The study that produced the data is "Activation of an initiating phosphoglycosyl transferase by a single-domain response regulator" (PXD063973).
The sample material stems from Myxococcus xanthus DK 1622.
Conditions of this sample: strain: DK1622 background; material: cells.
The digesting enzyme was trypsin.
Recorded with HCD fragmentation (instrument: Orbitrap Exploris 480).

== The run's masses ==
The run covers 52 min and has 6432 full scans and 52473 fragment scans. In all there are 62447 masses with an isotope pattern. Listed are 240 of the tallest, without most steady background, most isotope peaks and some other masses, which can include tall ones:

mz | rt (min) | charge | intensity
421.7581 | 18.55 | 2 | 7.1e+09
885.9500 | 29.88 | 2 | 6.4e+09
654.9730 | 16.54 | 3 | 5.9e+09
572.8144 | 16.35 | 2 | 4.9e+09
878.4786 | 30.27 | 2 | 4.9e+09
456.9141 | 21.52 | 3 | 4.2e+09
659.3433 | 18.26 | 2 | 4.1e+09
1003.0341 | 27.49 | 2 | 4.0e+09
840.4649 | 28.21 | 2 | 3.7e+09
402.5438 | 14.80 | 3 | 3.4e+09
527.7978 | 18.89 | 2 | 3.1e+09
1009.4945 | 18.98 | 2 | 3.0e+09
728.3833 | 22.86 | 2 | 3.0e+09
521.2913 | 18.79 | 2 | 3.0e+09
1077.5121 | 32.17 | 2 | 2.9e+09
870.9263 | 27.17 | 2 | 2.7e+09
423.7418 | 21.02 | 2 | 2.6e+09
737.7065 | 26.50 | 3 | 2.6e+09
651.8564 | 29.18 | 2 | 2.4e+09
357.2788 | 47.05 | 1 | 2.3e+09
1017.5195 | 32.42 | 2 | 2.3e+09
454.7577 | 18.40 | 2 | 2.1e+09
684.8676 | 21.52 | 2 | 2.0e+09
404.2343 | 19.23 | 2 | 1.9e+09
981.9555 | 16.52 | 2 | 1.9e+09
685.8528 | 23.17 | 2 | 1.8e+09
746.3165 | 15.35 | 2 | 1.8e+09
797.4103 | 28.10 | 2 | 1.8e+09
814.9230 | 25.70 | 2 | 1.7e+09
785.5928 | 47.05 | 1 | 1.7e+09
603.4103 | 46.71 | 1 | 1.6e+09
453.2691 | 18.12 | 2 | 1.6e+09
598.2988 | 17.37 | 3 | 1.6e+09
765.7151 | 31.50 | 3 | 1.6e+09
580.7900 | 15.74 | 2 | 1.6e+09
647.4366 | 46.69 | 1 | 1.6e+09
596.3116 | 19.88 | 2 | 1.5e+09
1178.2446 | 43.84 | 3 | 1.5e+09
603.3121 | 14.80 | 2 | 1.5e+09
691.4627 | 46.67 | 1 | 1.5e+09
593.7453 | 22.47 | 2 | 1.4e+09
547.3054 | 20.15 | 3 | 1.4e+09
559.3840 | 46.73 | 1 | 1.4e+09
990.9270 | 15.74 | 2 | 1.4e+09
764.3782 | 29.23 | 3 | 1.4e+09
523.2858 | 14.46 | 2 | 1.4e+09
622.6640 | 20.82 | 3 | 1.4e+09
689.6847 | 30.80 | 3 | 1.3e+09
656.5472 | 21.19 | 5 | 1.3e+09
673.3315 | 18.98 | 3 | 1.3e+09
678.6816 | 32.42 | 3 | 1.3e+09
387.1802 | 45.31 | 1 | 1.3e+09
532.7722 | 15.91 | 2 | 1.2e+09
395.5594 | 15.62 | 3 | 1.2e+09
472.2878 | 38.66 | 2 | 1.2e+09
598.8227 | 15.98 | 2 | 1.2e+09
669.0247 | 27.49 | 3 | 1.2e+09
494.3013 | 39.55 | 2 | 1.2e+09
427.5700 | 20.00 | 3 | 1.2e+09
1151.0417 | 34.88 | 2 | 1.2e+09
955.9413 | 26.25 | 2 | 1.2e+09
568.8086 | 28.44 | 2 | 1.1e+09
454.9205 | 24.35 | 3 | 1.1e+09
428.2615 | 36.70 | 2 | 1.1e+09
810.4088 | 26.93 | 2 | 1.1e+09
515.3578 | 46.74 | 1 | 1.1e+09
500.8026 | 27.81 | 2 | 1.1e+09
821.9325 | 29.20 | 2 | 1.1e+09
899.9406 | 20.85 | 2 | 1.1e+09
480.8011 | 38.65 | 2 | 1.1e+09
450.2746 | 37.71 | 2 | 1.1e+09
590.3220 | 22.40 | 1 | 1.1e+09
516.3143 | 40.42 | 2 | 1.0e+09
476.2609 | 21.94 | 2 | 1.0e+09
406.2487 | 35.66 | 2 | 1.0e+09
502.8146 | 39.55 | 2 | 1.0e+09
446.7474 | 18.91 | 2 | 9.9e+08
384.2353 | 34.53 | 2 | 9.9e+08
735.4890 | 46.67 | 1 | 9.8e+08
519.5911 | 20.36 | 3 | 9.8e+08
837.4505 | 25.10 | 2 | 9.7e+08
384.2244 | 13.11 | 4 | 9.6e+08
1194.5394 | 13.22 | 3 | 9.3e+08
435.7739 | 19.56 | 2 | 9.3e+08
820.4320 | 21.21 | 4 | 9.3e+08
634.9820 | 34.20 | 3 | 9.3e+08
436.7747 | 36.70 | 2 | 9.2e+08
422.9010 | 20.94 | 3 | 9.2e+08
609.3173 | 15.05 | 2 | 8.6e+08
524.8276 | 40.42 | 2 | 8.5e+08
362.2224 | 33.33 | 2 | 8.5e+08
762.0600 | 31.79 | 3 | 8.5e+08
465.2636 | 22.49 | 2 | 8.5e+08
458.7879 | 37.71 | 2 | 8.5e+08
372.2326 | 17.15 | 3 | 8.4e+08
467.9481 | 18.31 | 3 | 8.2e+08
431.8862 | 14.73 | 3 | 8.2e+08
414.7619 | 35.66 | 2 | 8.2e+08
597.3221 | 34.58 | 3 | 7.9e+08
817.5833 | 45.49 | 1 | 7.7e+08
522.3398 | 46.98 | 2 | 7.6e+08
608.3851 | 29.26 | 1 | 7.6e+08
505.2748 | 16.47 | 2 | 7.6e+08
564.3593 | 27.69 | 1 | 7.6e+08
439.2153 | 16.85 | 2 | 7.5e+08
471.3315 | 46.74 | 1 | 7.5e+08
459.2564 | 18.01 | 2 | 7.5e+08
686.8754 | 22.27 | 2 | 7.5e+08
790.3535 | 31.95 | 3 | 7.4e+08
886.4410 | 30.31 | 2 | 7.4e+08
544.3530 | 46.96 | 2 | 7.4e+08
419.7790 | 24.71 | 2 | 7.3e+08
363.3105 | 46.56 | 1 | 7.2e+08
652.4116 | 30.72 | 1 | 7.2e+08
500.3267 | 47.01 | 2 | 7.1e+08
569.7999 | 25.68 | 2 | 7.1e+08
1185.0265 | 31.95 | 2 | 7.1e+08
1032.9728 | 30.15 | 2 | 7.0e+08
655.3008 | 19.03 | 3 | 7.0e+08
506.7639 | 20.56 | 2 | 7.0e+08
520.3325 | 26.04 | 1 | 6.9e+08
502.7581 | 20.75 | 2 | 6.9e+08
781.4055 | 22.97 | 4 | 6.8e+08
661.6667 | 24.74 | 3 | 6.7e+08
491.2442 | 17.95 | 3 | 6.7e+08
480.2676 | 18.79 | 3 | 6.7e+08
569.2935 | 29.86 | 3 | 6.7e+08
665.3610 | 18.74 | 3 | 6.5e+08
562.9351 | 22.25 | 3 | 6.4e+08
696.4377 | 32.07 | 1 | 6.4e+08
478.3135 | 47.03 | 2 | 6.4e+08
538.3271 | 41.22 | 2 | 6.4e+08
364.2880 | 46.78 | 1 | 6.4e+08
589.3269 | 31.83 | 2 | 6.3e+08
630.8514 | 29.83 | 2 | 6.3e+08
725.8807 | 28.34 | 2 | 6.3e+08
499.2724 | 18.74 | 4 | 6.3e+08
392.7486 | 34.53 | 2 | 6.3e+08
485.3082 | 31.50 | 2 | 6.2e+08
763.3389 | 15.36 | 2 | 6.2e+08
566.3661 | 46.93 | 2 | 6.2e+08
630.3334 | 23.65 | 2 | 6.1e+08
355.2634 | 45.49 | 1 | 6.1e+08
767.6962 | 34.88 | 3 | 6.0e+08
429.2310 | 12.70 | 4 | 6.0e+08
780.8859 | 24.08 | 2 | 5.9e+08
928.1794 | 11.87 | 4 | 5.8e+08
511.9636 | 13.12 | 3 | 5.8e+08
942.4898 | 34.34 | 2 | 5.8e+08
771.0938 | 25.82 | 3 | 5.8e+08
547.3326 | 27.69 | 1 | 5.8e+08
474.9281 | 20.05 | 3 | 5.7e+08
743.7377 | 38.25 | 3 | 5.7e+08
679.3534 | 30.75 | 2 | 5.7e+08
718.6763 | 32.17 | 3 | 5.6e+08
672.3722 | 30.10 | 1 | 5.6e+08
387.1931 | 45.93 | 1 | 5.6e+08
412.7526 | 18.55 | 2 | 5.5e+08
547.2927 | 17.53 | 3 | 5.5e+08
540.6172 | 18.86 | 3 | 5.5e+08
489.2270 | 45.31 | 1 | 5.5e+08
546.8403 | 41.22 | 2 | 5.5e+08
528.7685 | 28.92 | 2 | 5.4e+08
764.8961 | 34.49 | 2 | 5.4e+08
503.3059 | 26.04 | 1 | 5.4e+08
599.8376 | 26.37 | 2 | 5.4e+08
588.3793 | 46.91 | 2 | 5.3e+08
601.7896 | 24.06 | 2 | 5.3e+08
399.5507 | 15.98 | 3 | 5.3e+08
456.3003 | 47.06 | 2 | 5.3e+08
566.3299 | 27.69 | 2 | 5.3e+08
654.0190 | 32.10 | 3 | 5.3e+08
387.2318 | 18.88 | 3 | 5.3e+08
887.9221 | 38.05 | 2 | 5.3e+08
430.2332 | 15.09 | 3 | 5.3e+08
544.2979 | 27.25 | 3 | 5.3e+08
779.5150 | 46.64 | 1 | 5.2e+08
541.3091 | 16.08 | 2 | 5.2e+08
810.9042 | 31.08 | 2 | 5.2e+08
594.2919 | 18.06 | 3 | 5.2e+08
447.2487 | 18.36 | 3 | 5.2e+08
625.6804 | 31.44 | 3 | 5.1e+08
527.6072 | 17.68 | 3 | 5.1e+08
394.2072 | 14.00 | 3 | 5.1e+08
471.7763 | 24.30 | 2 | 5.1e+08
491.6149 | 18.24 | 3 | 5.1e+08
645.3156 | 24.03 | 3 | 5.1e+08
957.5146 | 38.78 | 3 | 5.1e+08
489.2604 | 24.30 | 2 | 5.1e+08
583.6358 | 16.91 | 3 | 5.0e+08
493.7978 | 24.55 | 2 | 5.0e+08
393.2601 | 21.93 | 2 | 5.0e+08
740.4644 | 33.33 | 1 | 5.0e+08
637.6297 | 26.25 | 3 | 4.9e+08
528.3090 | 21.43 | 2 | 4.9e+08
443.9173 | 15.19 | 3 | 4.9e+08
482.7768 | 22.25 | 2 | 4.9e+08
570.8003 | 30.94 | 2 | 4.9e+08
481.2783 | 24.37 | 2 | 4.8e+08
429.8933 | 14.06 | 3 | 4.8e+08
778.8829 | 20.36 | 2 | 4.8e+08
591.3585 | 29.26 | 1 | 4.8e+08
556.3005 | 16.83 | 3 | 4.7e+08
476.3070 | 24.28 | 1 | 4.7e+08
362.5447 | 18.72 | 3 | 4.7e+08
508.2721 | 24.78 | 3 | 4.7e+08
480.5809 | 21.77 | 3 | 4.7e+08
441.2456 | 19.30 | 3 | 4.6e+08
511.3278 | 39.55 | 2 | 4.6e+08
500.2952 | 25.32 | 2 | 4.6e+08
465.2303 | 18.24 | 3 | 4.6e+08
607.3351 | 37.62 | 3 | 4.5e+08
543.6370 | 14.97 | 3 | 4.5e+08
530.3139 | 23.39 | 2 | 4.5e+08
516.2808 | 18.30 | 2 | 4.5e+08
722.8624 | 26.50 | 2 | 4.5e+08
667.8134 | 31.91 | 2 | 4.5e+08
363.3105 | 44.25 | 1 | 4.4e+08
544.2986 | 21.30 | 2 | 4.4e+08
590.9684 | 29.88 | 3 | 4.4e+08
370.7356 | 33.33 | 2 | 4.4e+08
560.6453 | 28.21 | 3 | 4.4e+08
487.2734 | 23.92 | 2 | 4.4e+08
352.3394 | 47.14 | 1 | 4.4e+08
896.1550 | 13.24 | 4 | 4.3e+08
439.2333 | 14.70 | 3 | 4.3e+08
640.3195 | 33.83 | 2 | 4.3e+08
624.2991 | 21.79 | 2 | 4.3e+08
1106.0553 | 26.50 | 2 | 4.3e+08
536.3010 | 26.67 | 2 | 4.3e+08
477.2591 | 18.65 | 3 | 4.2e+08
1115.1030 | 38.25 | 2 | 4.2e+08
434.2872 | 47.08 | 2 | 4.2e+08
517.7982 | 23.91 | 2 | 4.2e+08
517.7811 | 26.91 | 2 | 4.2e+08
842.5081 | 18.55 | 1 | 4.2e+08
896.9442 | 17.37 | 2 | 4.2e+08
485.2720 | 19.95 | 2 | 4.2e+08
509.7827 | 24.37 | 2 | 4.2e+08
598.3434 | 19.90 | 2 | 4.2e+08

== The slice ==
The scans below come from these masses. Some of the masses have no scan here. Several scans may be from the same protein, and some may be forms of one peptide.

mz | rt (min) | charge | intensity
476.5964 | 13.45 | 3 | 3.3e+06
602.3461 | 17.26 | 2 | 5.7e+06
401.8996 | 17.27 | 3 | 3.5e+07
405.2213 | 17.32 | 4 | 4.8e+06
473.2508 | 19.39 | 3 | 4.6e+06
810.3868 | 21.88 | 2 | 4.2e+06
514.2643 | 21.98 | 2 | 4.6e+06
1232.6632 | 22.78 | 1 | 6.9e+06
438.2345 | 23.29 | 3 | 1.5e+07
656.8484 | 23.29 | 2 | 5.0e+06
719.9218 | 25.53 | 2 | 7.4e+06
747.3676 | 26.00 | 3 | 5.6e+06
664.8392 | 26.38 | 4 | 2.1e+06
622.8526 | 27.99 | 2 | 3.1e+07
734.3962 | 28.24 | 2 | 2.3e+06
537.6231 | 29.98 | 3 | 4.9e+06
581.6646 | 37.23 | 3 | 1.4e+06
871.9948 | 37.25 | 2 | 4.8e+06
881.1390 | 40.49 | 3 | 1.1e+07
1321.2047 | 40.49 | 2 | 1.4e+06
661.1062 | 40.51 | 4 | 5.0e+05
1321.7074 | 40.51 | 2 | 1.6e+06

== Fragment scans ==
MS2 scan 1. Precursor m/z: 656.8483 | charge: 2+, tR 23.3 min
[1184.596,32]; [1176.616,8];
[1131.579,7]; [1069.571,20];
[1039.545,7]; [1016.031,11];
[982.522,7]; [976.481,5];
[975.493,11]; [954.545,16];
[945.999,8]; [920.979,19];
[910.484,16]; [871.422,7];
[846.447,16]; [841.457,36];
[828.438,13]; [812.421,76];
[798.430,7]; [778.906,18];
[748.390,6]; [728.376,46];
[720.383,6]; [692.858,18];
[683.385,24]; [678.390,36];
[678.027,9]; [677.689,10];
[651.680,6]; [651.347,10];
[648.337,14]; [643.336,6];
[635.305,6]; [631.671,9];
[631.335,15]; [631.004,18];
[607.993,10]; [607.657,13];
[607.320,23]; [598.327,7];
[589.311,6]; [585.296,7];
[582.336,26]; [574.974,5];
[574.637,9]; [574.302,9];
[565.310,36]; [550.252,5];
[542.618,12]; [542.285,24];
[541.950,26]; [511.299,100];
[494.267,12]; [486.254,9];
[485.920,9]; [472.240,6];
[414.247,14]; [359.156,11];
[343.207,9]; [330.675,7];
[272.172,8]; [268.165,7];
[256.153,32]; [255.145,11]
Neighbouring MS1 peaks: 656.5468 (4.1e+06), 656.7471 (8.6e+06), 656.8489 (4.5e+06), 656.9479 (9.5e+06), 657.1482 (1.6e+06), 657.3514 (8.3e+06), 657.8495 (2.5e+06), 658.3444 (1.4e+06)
Peak annotations:
mz,ion
565.310,y5
841.457,y7
678.390,y6
1184.596,y10
1069.571,y9
954.545,y8
648.337,precursor-NH3(2+)
359.156,b3
635.305,b5
748.390,b6
472.240,b4
Best candidate: KDDLYLGAYVR - 0.99
Protein: Peptidase family M22, nonpeptidase-like protein (MXAN_2559, Q1D995)
Probably mixed in: RGQGPETTIVHHAAPAPVAASVGVEYTAPAAPR (5+, m/z 656.55): y2 272.172, y3 343.207, y4 414.247, y5 511.299, y6 582.336, y7 683.385, y8 846.447, y9 975.493, y11 1131.579, b11 1176.616

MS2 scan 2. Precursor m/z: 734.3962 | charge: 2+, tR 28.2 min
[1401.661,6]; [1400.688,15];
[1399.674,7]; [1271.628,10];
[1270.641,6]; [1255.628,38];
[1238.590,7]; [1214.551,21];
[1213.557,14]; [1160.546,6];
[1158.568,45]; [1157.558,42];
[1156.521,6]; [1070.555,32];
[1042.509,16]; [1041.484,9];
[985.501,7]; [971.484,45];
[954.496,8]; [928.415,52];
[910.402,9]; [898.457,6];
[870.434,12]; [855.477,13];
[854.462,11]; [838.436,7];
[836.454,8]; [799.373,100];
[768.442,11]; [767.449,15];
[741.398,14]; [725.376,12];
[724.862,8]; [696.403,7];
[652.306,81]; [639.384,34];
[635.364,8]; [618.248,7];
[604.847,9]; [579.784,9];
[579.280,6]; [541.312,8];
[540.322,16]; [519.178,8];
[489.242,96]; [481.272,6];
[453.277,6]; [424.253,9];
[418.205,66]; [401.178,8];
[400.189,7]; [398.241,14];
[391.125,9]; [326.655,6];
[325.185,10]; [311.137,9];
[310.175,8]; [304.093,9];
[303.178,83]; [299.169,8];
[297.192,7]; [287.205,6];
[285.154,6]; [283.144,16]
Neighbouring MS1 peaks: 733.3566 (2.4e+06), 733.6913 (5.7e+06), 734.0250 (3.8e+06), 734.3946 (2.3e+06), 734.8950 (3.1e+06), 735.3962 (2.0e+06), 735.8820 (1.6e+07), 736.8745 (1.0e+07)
Peak annotations:
mz,ion
971.484,y8
1255.628,y11
1070.555,y9
741.398,y6
398.241,b4
870.434,y7
310.175,y2
1238.590,y11-NH3
Best candidate: VLGQVTEFGNLYK - 0.90
Protein: FHA domain protein (MXAN_4648, Q1D3F9)

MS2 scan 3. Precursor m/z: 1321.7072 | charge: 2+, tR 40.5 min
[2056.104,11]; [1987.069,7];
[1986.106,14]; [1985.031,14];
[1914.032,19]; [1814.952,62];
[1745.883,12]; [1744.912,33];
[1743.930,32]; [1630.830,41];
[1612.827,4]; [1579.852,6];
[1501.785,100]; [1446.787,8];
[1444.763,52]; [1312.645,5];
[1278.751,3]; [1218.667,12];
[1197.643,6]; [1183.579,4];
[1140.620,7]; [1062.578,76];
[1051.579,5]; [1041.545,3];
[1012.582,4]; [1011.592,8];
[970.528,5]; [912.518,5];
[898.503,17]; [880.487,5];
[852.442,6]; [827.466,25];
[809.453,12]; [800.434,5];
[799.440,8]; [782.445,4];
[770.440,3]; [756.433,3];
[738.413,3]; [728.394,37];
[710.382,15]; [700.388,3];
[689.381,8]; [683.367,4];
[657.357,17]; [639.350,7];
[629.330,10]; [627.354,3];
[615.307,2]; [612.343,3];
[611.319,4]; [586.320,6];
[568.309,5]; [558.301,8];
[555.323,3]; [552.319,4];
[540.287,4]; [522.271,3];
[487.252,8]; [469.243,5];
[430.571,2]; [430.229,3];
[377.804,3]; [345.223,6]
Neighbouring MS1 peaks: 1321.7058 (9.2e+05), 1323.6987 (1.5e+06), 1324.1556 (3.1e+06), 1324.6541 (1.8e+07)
Peak annotations:
mz,ion
1501.785,y14
1062.578,y9
1814.952,y17
1444.763,y13
1630.830,y15
728.394,b9
1743.930,y16
827.466,b10
1914.032,y18
898.503,b11
657.357,b8
710.382,b9-H2O
1985.031,y19
809.453,b10-H2O
1218.667,y11
2056.104,y20
1011.592,b12
689.381,y6
639.350,b8-H2O
1140.620,b13
586.320,b7
1197.643,b14
852.442,y7
345.223,y3
1579.852,b18
880.487,b11-H2O
568.309,b7-H2O
1612.827,y15-H2O
Best candidate: VAGASSLAAVALEGPEGVPLYC(cam)LAVAR at M+1 - 0.99
Protein: Peptidase family M22, nonpeptidase-like protein (MXAN_2559, Q1D995)

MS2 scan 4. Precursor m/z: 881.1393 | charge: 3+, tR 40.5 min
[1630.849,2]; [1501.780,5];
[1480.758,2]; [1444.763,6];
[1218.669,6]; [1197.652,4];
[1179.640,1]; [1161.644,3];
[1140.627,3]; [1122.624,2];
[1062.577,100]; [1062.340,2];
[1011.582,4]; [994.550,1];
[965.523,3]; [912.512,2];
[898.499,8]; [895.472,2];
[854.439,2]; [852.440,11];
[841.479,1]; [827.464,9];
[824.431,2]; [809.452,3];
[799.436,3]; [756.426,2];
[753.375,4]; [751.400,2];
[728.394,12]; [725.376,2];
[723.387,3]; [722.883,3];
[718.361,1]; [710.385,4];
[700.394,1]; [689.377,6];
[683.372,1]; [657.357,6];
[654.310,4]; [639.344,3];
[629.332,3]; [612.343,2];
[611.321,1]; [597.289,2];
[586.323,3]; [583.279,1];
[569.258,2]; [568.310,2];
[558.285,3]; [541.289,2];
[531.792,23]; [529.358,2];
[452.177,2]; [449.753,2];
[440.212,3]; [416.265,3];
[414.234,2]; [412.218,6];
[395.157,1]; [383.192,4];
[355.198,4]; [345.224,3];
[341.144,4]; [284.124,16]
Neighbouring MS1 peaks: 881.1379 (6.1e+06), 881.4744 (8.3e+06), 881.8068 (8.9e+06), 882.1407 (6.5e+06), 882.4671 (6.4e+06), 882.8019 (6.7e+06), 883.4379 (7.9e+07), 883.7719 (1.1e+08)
Peak annotations:
mz,ion
1062.577,y9
531.792,y9(2+)
284.124,internal-EGP
728.394,b9
852.440,y7
827.464,b10
898.499,b11
1218.669,y11
1444.763,y13
689.377,y6
657.357,b8
1501.780,y14
383.192,internal-PEGV
341.144,internal-GPEG
710.385,b9-H2O
1197.652,b14
1011.582,b12
965.523,y8
1140.627,b13
1161.644,y10
809.452,b10-H2O
723.387,y13(2+)+i
586.323,b7
639.344,b8-H2O
345.224,y3
722.883,y13(2+)
416.265,y4
568.310,b7-H2O
1480.758,b17
751.400,y14(2+)
1122.624,b13-H2O
718.361,internal-PLYC(cam)LA
1179.640,b14-H2O
Best candidate: VAGASSLAAVALEGPEGVPLYC(cam)LAVAR - 0.99
Protein: Peptidase family M22, nonpeptidase-like protein (MXAN_2559, Q1D995)

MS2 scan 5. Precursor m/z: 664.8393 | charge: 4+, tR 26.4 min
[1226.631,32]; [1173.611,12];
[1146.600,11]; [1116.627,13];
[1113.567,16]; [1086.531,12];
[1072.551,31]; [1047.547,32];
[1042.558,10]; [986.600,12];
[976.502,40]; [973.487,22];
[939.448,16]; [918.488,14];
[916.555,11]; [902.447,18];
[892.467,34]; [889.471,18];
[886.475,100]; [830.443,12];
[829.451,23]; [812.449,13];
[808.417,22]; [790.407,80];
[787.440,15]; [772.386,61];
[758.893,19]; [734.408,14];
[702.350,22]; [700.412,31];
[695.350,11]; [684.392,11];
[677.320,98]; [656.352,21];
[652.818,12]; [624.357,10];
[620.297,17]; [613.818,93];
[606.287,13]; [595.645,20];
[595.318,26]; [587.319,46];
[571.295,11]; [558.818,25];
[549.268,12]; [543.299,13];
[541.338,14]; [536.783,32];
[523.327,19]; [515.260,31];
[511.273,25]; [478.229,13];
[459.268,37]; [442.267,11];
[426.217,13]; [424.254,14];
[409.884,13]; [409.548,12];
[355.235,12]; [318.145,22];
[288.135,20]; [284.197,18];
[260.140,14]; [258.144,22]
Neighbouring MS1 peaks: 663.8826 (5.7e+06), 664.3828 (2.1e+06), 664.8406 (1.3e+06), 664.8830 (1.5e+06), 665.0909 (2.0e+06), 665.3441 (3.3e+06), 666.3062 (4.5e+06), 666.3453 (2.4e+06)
Peak annotations:
mz,ion
613.818,y12(2+)
772.386,y15(2+)
1226.631,y12
536.783,y10(2+)
1072.551,y10
515.260,y15(3+)
511.273,y5
318.145,internal-PGY
973.487,y9
902.447,y8
1113.567,b10
424.254,b4-H2O
409.884,y12(3+)+i
812.449,b7
409.548,y12(3+)
442.267,b4
684.392,b6
695.350,y13(2+)
624.357,y6
Best candidate: AKLEELQTEAPGYPGVADYLGHAAR - 0.99
Protein: FHA domain protein (MXAN_4648, Q1D3F9)

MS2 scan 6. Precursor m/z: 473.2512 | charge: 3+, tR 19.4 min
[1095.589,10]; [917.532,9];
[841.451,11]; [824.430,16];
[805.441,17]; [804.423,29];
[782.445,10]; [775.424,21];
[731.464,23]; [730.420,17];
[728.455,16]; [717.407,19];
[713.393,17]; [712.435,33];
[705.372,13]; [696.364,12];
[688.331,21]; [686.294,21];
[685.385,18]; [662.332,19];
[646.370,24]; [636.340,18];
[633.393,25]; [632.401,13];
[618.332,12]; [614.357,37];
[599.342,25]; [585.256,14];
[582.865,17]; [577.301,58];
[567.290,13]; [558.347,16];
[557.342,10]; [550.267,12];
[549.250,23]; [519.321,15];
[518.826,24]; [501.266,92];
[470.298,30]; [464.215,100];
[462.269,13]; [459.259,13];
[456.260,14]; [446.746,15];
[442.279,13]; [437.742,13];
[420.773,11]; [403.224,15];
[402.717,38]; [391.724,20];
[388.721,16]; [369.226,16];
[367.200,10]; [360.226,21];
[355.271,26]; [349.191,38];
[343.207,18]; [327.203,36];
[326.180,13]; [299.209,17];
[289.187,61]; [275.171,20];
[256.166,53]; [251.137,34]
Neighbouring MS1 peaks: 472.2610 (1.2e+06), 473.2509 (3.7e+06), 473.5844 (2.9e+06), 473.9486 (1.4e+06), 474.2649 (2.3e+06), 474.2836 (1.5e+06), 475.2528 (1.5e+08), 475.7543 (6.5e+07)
Peak annotations:
mz,ion
464.215,y4
577.301,y5
349.191,y3
470.298,b4
355.271,b3
599.342,b5
688.331,y6-NH3
713.393,b6
824.430,b7-NH3
705.372,y6
696.364,b6-NH3
841.451,b7
Best candidate: KLLDENQLDMAK - 0.99
Protein: FHA domain protein (MXAN_4648, Q1D3F9)

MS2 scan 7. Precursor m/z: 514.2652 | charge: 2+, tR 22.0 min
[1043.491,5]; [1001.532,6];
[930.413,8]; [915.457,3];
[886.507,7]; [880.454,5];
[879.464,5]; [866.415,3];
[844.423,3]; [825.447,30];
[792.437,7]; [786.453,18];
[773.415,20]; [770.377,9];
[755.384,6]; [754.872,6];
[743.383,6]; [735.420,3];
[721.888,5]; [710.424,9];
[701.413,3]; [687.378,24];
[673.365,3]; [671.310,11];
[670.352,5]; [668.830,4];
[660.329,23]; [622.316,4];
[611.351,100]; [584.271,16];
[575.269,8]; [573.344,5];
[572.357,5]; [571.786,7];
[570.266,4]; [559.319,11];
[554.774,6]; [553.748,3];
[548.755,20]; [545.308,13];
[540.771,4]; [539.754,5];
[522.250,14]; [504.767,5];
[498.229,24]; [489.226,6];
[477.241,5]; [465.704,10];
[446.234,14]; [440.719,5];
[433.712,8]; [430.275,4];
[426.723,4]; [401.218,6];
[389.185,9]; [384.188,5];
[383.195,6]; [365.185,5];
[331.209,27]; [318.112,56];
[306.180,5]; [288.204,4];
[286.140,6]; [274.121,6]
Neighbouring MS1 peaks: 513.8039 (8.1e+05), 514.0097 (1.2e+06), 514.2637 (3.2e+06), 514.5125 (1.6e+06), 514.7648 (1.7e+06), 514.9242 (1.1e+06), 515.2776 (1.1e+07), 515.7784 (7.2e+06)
Peak annotations:
mz,ion
611.351,y5
318.112,b3
825.447,y7
710.424,y6
401.218,y3
306.180,y5(2+)
384.188,y3-NH3
Best candidate: AMDVPLPER - 0.99
Protein: Glycosyl transferase, WecB/TagA/CpsF family (MXAN_7451, Q1CVL7)

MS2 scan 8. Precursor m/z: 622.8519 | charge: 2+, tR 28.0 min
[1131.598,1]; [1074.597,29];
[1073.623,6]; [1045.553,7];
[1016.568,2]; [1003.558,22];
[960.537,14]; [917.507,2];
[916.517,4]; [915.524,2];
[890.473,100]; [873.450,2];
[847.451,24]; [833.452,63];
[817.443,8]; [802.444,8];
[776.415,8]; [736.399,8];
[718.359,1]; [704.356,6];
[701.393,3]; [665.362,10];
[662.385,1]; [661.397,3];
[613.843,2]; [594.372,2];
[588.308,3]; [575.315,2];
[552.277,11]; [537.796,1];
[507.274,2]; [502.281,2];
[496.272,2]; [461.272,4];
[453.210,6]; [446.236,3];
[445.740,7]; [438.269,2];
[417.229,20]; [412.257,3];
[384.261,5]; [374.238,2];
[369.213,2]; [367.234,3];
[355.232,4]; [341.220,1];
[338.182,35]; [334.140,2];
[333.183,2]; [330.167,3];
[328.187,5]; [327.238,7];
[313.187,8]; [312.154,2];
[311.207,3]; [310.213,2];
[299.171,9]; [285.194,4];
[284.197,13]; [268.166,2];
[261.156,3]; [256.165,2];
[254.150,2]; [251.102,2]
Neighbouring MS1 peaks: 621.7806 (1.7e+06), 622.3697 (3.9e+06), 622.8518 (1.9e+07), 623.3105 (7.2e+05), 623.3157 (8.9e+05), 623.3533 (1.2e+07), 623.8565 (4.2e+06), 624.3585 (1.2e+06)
Peak annotations:
mz,ion
890.473,y8
833.452,y7
338.182,y2
1074.597,y10
1003.558,y9
417.229,y7(2+)
284.197,internal-VAL
552.277,y4
665.362,y5
736.399,y6
445.740,y8(2+)
327.238,a4
453.210,y3
384.261,a5
328.187,internal-LVD
355.232,b4
412.257,b5
613.843,precursor-H2O(2+)
873.450,y8-NH3
502.281,y9(2+)
268.166,internal-LGP
341.220,internal-VALG
537.796,y10(2+)
Best candidate: AVALGPALVDYR - 0.99
Protein: Peptidase family M22, nonpeptidase-like protein (MXAN_2559, Q1D995)
Probably mixed in: LDTITLQDLGR (2+, m/z 622.85): b3 330.167, y5 588.308, y6 701.393, y7 802.444, y8 915.524, y9 1016.568, y10 1131.598

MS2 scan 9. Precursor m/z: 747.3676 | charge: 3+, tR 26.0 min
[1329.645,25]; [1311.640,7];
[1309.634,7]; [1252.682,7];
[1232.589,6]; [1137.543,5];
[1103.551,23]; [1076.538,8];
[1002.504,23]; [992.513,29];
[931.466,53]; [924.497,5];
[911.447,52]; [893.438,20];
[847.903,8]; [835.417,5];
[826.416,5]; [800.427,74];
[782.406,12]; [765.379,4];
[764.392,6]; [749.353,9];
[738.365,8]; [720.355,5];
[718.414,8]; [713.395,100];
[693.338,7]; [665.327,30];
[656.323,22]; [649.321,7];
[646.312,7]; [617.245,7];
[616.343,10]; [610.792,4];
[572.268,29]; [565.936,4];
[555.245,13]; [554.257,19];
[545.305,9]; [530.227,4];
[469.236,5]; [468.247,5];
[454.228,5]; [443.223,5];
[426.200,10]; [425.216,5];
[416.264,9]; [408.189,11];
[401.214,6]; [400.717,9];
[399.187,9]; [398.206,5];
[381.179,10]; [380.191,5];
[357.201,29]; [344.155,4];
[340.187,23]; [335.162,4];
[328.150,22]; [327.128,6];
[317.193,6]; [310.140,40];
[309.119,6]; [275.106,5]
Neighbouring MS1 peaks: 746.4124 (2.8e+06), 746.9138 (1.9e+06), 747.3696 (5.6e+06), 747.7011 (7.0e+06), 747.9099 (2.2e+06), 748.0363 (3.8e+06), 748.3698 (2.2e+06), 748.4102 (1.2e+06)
Peak annotations:
mz,ion
713.395,y7
800.427,y8
931.466,y9
911.447,b9
310.140,internal-PET-H2O
665.327,y13(2+)
572.268,b6
357.201,y7(2+)
1329.645,y13
1103.551,y11
340.187,internal-EPL
1002.504,y10
328.150,internal-PET
656.323,y13-H2O(2+)
893.438,b9-H2O
554.257,b6-H2O
555.245,b6-NH3
782.406,b8
426.200,b5-NH3
616.343,y6
416.264,y4
400.717,y8(2+)
399.187,internal-PETA
545.305,y5
1309.634,b13
1311.640,y13-H2O
764.392,b8-H2O
317.193,y3
1232.589,y12
327.128,b4-NH3
468.247,internal-PAEVA
1137.543,b11
425.216,b5-H2O
443.223,b5
530.227,internal-PETAM
344.155,b4
765.379,b8-NH3
Best candidate: QGGTVEPLEPETAMSPAEVAAR - 0.99
Protein: Peptidase family M22, nonpeptidase-like protein (MXAN_2559, Q1D995)

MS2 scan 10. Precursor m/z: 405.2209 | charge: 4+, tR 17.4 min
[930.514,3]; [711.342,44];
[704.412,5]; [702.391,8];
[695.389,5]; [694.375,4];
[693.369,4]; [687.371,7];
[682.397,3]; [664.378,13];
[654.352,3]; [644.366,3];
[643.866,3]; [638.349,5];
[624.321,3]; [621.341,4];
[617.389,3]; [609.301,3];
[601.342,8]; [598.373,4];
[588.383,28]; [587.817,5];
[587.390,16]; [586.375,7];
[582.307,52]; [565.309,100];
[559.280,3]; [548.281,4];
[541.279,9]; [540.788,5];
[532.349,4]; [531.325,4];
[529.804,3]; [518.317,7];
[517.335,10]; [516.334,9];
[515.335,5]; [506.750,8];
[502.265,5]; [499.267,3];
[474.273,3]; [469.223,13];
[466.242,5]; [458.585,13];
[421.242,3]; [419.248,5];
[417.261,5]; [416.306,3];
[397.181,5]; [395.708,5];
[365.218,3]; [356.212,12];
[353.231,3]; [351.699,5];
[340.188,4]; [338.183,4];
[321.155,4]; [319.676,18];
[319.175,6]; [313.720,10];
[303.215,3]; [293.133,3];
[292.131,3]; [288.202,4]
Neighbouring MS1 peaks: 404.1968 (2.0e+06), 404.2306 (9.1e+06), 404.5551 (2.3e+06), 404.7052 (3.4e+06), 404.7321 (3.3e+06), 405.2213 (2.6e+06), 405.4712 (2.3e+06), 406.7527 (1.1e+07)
Peak annotations:
mz,ion
458.585,y13(3+)
601.342,y6
702.391,y7
687.371,y13(2+)
351.699,y7(2+)
502.265,y14(3+)
529.804,y10(2+)
Best candidate: LMSLDKDITGGRPSK - 0.90
Protein: FHA domain protein (MXAN_4648, Q1D3F9)

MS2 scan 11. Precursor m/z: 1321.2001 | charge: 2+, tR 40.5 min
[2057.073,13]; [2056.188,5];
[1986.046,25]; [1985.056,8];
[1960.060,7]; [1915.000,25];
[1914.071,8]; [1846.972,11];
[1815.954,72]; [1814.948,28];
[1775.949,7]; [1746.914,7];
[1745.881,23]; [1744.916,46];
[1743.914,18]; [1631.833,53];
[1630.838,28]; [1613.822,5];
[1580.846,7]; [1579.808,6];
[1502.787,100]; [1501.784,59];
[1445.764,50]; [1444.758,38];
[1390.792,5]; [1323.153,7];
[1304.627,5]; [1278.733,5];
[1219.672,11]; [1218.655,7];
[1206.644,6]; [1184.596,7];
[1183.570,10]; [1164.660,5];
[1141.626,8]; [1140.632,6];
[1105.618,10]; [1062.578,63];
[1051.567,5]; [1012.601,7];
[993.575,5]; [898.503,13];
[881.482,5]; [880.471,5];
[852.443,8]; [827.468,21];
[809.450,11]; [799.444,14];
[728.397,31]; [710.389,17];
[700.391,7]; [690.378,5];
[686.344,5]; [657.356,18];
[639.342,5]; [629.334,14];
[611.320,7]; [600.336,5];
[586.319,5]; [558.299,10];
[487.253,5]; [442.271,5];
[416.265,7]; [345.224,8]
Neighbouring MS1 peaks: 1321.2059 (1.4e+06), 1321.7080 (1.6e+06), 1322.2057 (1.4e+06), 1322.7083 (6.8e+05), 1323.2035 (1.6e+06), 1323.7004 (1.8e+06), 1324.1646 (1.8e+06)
The same neutral mass as scan 4, in a different charge state and at about the same time. Recurring here: scan 4's b13, y3, y4, y7, y9, y11, y13 and y14.
Peak annotations:
mz,ion
1502.787,y14+i
1062.578,y9
1501.784,y14
1631.833,y15+i
1445.764,y13+i
1444.758,y13
728.397,b9
1814.948,y17
1630.838,y15
827.468,b10
1743.914,y16
657.356,b8
710.389,b9-H2O
898.503,b11
809.450,b10-H2O
852.443,y7
1985.056,y19
345.224,y3
1141.626,b13+i
416.265,y4
1218.655,y11
1140.632,b13
639.342,b8-H2O
1613.822,y15-NH3
586.319,b7
993.575,b12-H2O
Best candidate: VAGASSLAAVALEGPEGVPLYC(cam)LAVAR - 0.99
Protein: Peptidase family M22, nonpeptidase-like protein (MXAN_2559, Q1D995)

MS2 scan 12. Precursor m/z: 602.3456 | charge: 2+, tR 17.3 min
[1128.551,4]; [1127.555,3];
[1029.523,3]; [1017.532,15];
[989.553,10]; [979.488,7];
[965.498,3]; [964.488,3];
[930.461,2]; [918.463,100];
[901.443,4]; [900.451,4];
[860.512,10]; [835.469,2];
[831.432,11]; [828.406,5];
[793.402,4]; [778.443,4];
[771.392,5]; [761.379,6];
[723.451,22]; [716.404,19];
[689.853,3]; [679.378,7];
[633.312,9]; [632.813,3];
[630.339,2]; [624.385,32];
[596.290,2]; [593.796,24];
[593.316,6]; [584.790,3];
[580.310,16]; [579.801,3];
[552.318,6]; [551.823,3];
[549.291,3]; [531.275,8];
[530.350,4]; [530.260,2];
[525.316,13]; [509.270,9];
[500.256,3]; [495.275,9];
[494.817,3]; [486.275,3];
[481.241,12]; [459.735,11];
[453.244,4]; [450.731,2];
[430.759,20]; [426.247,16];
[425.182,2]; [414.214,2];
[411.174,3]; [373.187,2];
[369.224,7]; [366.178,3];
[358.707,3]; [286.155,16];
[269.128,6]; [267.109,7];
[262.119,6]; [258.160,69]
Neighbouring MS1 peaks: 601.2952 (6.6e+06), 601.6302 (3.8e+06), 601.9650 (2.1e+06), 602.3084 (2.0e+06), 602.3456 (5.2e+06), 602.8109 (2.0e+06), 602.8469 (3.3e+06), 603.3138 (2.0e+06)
Peak annotations:
mz,ion
624.385,y6
723.451,y7
430.759,y8(2+)
426.247,y4
580.310,b5
525.316,y5
481.241,b4
860.512,y8
989.553,y9
495.275,y9(2+)
679.378,b6
369.224,y3
552.318,a5
453.244,a4
778.443,b7
486.275,y9-H2O(2+)
366.178,internal-EHV
551.823,y10(2+)
835.469,b8
Best candidate: TLEHVVVGPPR - 0.99
Protein: Peptidase family M22, nonpeptidase-like protein (MXAN_2559, Q1D995)

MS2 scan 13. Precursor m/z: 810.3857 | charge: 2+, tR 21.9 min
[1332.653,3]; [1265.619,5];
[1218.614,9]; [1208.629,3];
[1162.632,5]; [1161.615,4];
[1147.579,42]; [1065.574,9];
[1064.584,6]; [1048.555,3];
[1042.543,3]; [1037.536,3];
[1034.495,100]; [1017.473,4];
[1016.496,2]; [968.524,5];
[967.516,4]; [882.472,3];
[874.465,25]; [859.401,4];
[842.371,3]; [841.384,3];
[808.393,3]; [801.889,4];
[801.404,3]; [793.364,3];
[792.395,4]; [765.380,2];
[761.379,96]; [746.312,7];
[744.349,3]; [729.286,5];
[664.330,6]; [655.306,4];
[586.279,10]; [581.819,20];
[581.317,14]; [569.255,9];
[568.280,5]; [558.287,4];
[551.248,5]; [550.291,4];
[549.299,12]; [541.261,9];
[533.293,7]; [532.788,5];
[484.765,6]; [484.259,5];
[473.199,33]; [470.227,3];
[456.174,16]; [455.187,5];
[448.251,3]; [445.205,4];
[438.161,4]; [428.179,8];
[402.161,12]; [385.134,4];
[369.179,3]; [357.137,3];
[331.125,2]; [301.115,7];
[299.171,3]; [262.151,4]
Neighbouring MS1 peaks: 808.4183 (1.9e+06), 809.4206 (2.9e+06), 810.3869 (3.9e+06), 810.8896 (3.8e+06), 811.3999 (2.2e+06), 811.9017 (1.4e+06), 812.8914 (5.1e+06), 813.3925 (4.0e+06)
Peak annotations:
mz,ion
1034.495,y9
761.379,y7
1147.579,y10
473.199,b5
874.465,y8
456.174,b5-NH3
402.161,b4
549.299,y5
586.279,b6
569.255,b6-NH3
1218.614,y11
301.115,internal-DNA
746.312,b7
664.330,y6
484.259,internal-IC(cam)IP
455.187,b5-H2O
729.286,b7-NH3
859.401,b8
558.287,a6
262.151,y2
445.205,a5
1017.473,y9-NH3
385.134,b4-NH3
842.371,b8-NH3
744.349,y7-NH3
1332.653,y12
448.251,y4
841.384,b8-H2O
299.171,internal-NAI
331.125,internal-TDN
Best candidate: ATDNAIC(cam)IPDTSVSR - 0.99
Protein: FHA domain protein (MXAN_4648, Q1D3F9)

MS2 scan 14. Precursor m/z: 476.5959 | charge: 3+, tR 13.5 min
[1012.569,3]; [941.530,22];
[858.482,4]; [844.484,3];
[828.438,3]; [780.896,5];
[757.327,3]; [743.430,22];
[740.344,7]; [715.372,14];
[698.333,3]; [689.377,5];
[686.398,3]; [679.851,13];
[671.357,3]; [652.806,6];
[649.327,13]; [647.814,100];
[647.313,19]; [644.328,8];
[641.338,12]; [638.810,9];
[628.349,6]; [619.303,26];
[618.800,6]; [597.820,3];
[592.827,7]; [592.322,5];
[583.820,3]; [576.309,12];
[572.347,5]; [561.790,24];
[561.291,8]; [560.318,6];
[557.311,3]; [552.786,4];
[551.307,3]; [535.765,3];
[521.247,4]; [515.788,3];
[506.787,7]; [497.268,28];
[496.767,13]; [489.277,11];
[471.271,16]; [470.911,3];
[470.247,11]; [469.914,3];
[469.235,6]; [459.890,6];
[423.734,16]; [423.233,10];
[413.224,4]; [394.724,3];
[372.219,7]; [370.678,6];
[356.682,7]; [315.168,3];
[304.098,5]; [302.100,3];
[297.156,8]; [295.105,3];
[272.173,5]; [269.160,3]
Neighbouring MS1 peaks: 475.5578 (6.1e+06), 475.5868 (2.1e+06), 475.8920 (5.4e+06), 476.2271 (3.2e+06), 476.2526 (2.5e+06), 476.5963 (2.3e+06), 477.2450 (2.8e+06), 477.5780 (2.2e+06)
Peak annotations:
mz,ion
941.530,y8
743.430,y6
471.271,y8(2+)
641.338,b13(2+)
297.156,b4-H2O
372.219,y6(2+)
506.787,y9(2+)
592.827,y11(2+)
628.349,y12(2+)
315.168,b4
1012.569,y9
844.484,y7
557.311,y10(2+)
583.820,y11-H2O(2+)
Best candidate: ATAATAPTPEELKK - 0.99
Protein: FHA domain protein (MXAN_4648, Q1D3F9)
Probably mixed in: AAYEHGQLANVTR (3+, m/z 477.24): y4 489.277, y5 560.318, b7 757.327, y8 858.482

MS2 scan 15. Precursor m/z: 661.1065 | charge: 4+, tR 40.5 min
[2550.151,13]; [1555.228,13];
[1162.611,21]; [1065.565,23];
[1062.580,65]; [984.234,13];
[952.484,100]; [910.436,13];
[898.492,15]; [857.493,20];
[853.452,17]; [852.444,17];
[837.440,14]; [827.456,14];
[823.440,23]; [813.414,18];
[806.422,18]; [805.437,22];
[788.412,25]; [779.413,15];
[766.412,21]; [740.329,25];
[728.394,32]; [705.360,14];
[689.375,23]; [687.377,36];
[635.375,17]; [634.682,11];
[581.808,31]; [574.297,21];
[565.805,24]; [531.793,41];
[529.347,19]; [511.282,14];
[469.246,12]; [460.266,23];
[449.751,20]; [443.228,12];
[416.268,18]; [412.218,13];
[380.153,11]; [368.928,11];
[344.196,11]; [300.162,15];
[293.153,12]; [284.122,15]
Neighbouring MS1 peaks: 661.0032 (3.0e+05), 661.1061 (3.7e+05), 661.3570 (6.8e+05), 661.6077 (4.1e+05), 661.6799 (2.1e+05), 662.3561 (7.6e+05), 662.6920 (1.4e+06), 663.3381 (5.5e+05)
Same neutral mass as scan 4, in a different charge state and at about the same time. Recurring here: scan 4's b9, b10, b11, y4, y6, y7, y9 and y9(2+).
Peak annotations:
mz,ion
1062.580,y9
531.793,y9(2+)
728.394,b9
689.375,y6
529.347,y5
416.268,y4
853.452,y7+i
852.444,y7
898.492,b11
284.122,internal-EGP
827.456,b10
Best candidate: VAGASSLAAVALEGPEGVPLYC(cam)LAVAR - 0.90
Protein: Peptidase family M22, nonpeptidase-like protein (MXAN_2559, Q1D995)

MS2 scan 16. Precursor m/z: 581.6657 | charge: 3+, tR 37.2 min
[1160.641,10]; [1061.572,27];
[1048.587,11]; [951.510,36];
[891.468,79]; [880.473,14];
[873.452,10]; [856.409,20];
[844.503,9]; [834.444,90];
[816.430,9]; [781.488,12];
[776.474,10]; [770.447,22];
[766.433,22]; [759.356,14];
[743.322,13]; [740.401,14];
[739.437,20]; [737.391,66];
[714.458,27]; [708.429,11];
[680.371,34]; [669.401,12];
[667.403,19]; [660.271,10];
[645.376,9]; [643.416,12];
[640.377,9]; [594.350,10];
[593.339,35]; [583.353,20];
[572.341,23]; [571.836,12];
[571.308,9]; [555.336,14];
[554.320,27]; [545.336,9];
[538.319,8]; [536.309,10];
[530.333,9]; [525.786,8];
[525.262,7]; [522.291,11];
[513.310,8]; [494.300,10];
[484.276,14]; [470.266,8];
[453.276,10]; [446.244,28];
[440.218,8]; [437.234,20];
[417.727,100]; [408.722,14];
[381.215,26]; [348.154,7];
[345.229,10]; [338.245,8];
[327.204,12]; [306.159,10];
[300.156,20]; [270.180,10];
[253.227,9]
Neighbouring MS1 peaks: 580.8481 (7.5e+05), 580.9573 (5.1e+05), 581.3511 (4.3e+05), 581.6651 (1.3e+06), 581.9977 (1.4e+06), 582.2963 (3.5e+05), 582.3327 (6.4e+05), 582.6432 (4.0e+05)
Peak annotations:
mz,ion
417.727,y8(2+)
834.444,y8
891.468,y9
737.391,y7
593.339,y5
680.371,y6
1061.572,y11
739.437,b8
300.156,internal-LEG
437.234,y9-H2O(2+)
484.276,b5
408.722,y8-H2O(2+)
327.204,internal-VGLG
522.291,y11-H2O(2+)
270.180,internal-GLV
1160.641,y12
345.229,y3
873.452,y9-H2O
816.430,y8-H2O
Best candidate: ALEGLVVGLGPGSFTGLR - 0.99
Protein: Peptidase family M22, nonpeptidase-like protein (MXAN_2559, Q1D995)

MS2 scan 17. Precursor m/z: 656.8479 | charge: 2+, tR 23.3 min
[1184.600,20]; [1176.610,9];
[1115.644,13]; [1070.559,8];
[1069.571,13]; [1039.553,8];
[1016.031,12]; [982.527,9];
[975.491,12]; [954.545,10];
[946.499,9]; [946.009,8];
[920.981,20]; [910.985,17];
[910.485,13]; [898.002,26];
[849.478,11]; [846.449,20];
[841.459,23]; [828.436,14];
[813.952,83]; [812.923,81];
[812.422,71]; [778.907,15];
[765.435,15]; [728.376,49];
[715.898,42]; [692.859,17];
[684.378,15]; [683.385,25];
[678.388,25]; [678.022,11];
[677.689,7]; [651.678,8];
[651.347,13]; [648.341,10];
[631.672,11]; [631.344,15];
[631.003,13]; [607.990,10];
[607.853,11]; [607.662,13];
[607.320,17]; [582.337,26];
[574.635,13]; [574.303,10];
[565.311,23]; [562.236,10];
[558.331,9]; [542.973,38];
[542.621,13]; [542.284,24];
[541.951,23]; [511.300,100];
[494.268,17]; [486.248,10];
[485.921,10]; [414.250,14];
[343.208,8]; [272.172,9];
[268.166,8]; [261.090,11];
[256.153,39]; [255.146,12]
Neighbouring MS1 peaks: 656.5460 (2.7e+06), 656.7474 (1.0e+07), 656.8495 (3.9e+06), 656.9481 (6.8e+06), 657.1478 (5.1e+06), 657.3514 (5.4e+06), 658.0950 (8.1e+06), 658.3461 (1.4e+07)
Same precursor as scan 1 and at about the same time. Shared peaks include that scan's y5, y7, y8, y9 and y10.
Peak annotations:
mz,ion
841.459,y7
565.311,y5
1184.600,y10
1069.571,y9
648.341,precursor-NH3(2+)
954.545,y8
Best candidate: KDDLYLGAYVR - 0.90
Protein: Peptidase family M22, nonpeptidase-like protein (MXAN_2559, Q1D995)
Probably mixed in: RGQGPETTIVHHAAPAPVAASVGVEYTAPAAPR (5+, m/z 656.55): y2 272.172, y3 343.208, y4 414.250, y5 511.300, y6 582.337, y7 683.385, y8 846.449, y9 975.491, b10 1039.553, b11 1176.610

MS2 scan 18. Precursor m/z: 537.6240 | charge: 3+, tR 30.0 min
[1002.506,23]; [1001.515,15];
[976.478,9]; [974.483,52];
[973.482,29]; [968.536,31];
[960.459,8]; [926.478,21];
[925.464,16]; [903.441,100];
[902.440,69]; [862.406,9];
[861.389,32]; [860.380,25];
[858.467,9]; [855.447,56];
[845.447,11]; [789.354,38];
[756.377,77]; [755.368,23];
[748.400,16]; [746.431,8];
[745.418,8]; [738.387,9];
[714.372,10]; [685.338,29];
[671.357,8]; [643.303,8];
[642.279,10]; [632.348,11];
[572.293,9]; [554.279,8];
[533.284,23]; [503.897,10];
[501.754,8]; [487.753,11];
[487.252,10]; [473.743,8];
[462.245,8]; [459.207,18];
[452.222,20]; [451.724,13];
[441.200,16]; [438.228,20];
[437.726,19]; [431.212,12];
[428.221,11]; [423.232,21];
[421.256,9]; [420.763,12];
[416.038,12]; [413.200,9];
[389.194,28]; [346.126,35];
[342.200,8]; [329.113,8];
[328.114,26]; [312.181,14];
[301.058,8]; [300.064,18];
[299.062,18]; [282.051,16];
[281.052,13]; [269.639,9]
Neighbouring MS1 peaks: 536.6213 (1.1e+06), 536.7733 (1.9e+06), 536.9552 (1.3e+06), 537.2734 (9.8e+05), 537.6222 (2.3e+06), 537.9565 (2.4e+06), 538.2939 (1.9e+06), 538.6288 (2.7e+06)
Peak annotations:
mz,ion
756.377,y6
855.447,y7
968.536,y8
685.338,y5
312.181,y2
428.221,y7(2+)
269.639,y4(2+)
Best candidate: AITEDILVAFPEHR - 0.90
Protein: FHA domain protein (MXAN_4648, Q1D3F9)

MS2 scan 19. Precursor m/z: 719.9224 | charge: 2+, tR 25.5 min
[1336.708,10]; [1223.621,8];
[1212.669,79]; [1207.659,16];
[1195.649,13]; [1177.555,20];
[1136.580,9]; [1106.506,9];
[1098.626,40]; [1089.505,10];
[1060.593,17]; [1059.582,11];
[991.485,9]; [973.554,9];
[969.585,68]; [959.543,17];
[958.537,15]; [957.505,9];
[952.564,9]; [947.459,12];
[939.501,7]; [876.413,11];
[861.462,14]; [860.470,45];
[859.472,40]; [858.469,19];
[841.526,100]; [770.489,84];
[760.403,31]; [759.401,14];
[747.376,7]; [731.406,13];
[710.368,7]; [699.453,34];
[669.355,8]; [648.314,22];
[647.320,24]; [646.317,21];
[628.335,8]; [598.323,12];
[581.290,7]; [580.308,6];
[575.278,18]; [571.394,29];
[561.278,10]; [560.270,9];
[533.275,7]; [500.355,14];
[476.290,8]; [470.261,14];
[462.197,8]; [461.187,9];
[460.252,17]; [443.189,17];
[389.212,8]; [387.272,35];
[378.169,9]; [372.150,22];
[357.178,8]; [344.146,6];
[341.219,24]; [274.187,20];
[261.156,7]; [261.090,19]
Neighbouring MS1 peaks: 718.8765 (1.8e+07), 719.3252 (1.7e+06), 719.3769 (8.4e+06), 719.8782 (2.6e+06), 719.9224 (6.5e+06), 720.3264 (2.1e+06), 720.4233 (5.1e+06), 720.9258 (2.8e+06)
Peak annotations:
mz,ion
841.526,y8
770.489,y7
1212.669,y11
969.585,y9
1098.626,y10
387.272,y3
699.453,y6
571.394,y5
341.219,b3
372.150,internal-NEQ
274.187,y2
443.189,internal-NEQA
500.355,y4
470.261,b4
1195.649,y11-NH3
598.323,b5
952.564,y9-NH3
357.178,internal-INE
669.355,b6
581.290,b5-NH3
580.308,b5-H2O
Best candidate: LINEQAAQAIIVR - 0.99
Protein: FHA domain protein (MXAN_4648, Q1D3F9)

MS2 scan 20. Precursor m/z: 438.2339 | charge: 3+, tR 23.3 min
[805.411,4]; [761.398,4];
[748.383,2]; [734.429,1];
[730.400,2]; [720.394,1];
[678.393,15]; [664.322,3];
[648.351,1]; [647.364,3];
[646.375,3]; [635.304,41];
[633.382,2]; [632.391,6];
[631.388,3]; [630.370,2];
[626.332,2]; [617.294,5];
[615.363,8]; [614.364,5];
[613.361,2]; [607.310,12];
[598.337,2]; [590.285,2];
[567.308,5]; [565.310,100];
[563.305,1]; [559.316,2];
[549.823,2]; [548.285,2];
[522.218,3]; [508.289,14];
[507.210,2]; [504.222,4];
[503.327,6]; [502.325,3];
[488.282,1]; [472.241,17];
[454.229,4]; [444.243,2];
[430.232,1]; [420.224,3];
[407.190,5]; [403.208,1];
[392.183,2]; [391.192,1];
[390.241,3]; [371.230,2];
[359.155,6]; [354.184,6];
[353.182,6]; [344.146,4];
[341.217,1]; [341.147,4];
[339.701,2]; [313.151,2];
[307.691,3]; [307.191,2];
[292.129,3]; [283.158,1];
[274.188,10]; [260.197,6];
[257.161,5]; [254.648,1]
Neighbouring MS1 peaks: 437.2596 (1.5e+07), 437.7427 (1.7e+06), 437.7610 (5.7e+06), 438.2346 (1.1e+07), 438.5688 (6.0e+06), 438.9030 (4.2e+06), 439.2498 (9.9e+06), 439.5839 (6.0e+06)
The same neutral mass as scan 1, at another charge and at about the same time. The peaks in common include that scan's b3, b4, b5, b6, y5 and y6.
Peak annotations:
mz,ion
565.310,y5
635.304,b5
472.241,b4
678.393,y6
508.289,y4
607.310,a5
274.188,y2
359.155,b3
257.161,y2-NH3
617.294,b5-H2O
341.147,b3-H2O
805.411,b7
344.146,internal-DDL
454.229,b4-H2O
292.129,internal-GAY
390.241,internal-LYL
420.224,y3-NH3
548.285,y5-NH3
339.701,y6(2+)
507.210,internal-DDLY
748.383,b6
444.243,a4
392.183,internal-DLY
720.394,a6
283.158,y5(2+)
403.208,b7(2+)
254.648,y4(2+)
Best candidate: KDDLYLGAYVR - 0.99
Protein: Peptidase family M22, nonpeptidase-like protein (MXAN_2559, Q1D995)

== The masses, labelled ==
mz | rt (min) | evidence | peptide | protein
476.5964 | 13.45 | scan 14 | ATAATAPTPEELKK | FHA domain protein (Q1D3F9)
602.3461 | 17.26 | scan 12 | TLEHVVVGPPR | Peptidase family M22, nonpeptidase-like protein (Q1D995)
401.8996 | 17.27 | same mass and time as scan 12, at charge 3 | TLEHVVVGPPR | Peptidase family M22, nonpeptidase-like protein (Q1D995)
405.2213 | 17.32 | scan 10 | LMSLDKDITGGRPSK | FHA domain protein (Q1D3F9)
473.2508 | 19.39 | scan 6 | KLLDENQLDMAK | FHA domain protein (Q1D3F9)
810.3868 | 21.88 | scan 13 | ATDNAIC(cam)IPDTSVSR | FHA domain protein (Q1D3F9)
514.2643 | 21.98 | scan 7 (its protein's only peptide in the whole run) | AMDVPLPER | Glycosyl transferase, WecB/TagA/CpsF family (Q1CVL7) (rests on one peptide)
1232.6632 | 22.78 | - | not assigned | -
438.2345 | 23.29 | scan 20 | KDDLYLGAYVR | Peptidase family M22, nonpeptidase-like protein (Q1D995)
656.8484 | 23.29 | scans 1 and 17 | KDDLYLGAYVR | Peptidase family M22, nonpeptidase-like protein (Q1D995)
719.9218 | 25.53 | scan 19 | LINEQAAQAIIVR | FHA domain protein (Q1D3F9)
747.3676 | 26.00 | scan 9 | QGGTVEPLEPETAMSPAEVAAR | Peptidase family M22, nonpeptidase-like protein (Q1D995)
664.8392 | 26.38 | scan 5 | AKLEELQTEAPGYPGVADYLGHAAR | FHA domain protein (Q1D3F9)
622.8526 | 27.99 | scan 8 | AVALGPALVDYR | Peptidase family M22, nonpeptidase-like protein (Q1D995)
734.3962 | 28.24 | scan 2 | VLGQVTEFGNLYK | FHA domain protein (Q1D3F9)
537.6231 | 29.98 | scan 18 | AITEDILVAFPEHR | FHA domain protein (Q1D3F9)
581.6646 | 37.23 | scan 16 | ALEGLVVGLGPGSFTGLR | Peptidase family M22, nonpeptidase-like protein (Q1D995)
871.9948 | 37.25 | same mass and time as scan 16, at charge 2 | ALEGLVVGLGPGSFTGLR | Peptidase family M22, nonpeptidase-like protein (Q1D995)
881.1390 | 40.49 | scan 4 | VAGASSLAAVALEGPEGVPLYC(cam)LAVAR | Peptidase family M22, nonpeptidase-like protein (Q1D995)
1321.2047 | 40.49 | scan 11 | VAGASSLAAVALEGPEGVPLYC(cam)LAVAR | Peptidase family M22, nonpeptidase-like protein (Q1D995)
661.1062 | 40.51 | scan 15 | VAGASSLAAVALEGPEGVPLYC(cam)LAVAR | Peptidase family M22, nonpeptidase-like protein (Q1D995)
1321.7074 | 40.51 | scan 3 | VAGASSLAAVALEGPEGVPLYC(cam)LAVAR at M+1 | Peptidase family M22, nonpeptidase-like protein (Q1D995)

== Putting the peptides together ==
- Scans 1, 3, 4, 8, 9, 11, 12, 15, 16, 17 and 20: 6 peptides of Peptidase family M22, nonpeptidase-like protein (MXAN_2559, Q1D995). These scans cover residues 37-47, 70-87, 104-163 and 170-181 of its 255 residues.
- Scans 2, 5, 6, 10, 13, 14, 18 and 19: 8 peptides of FHA domain protein (MXAN_4648, Q1D3F9). These scans cover residues 71-85, 184-197, 265-289, 349-374, 378-390, 437-449 and 462-476 of its 581 residues.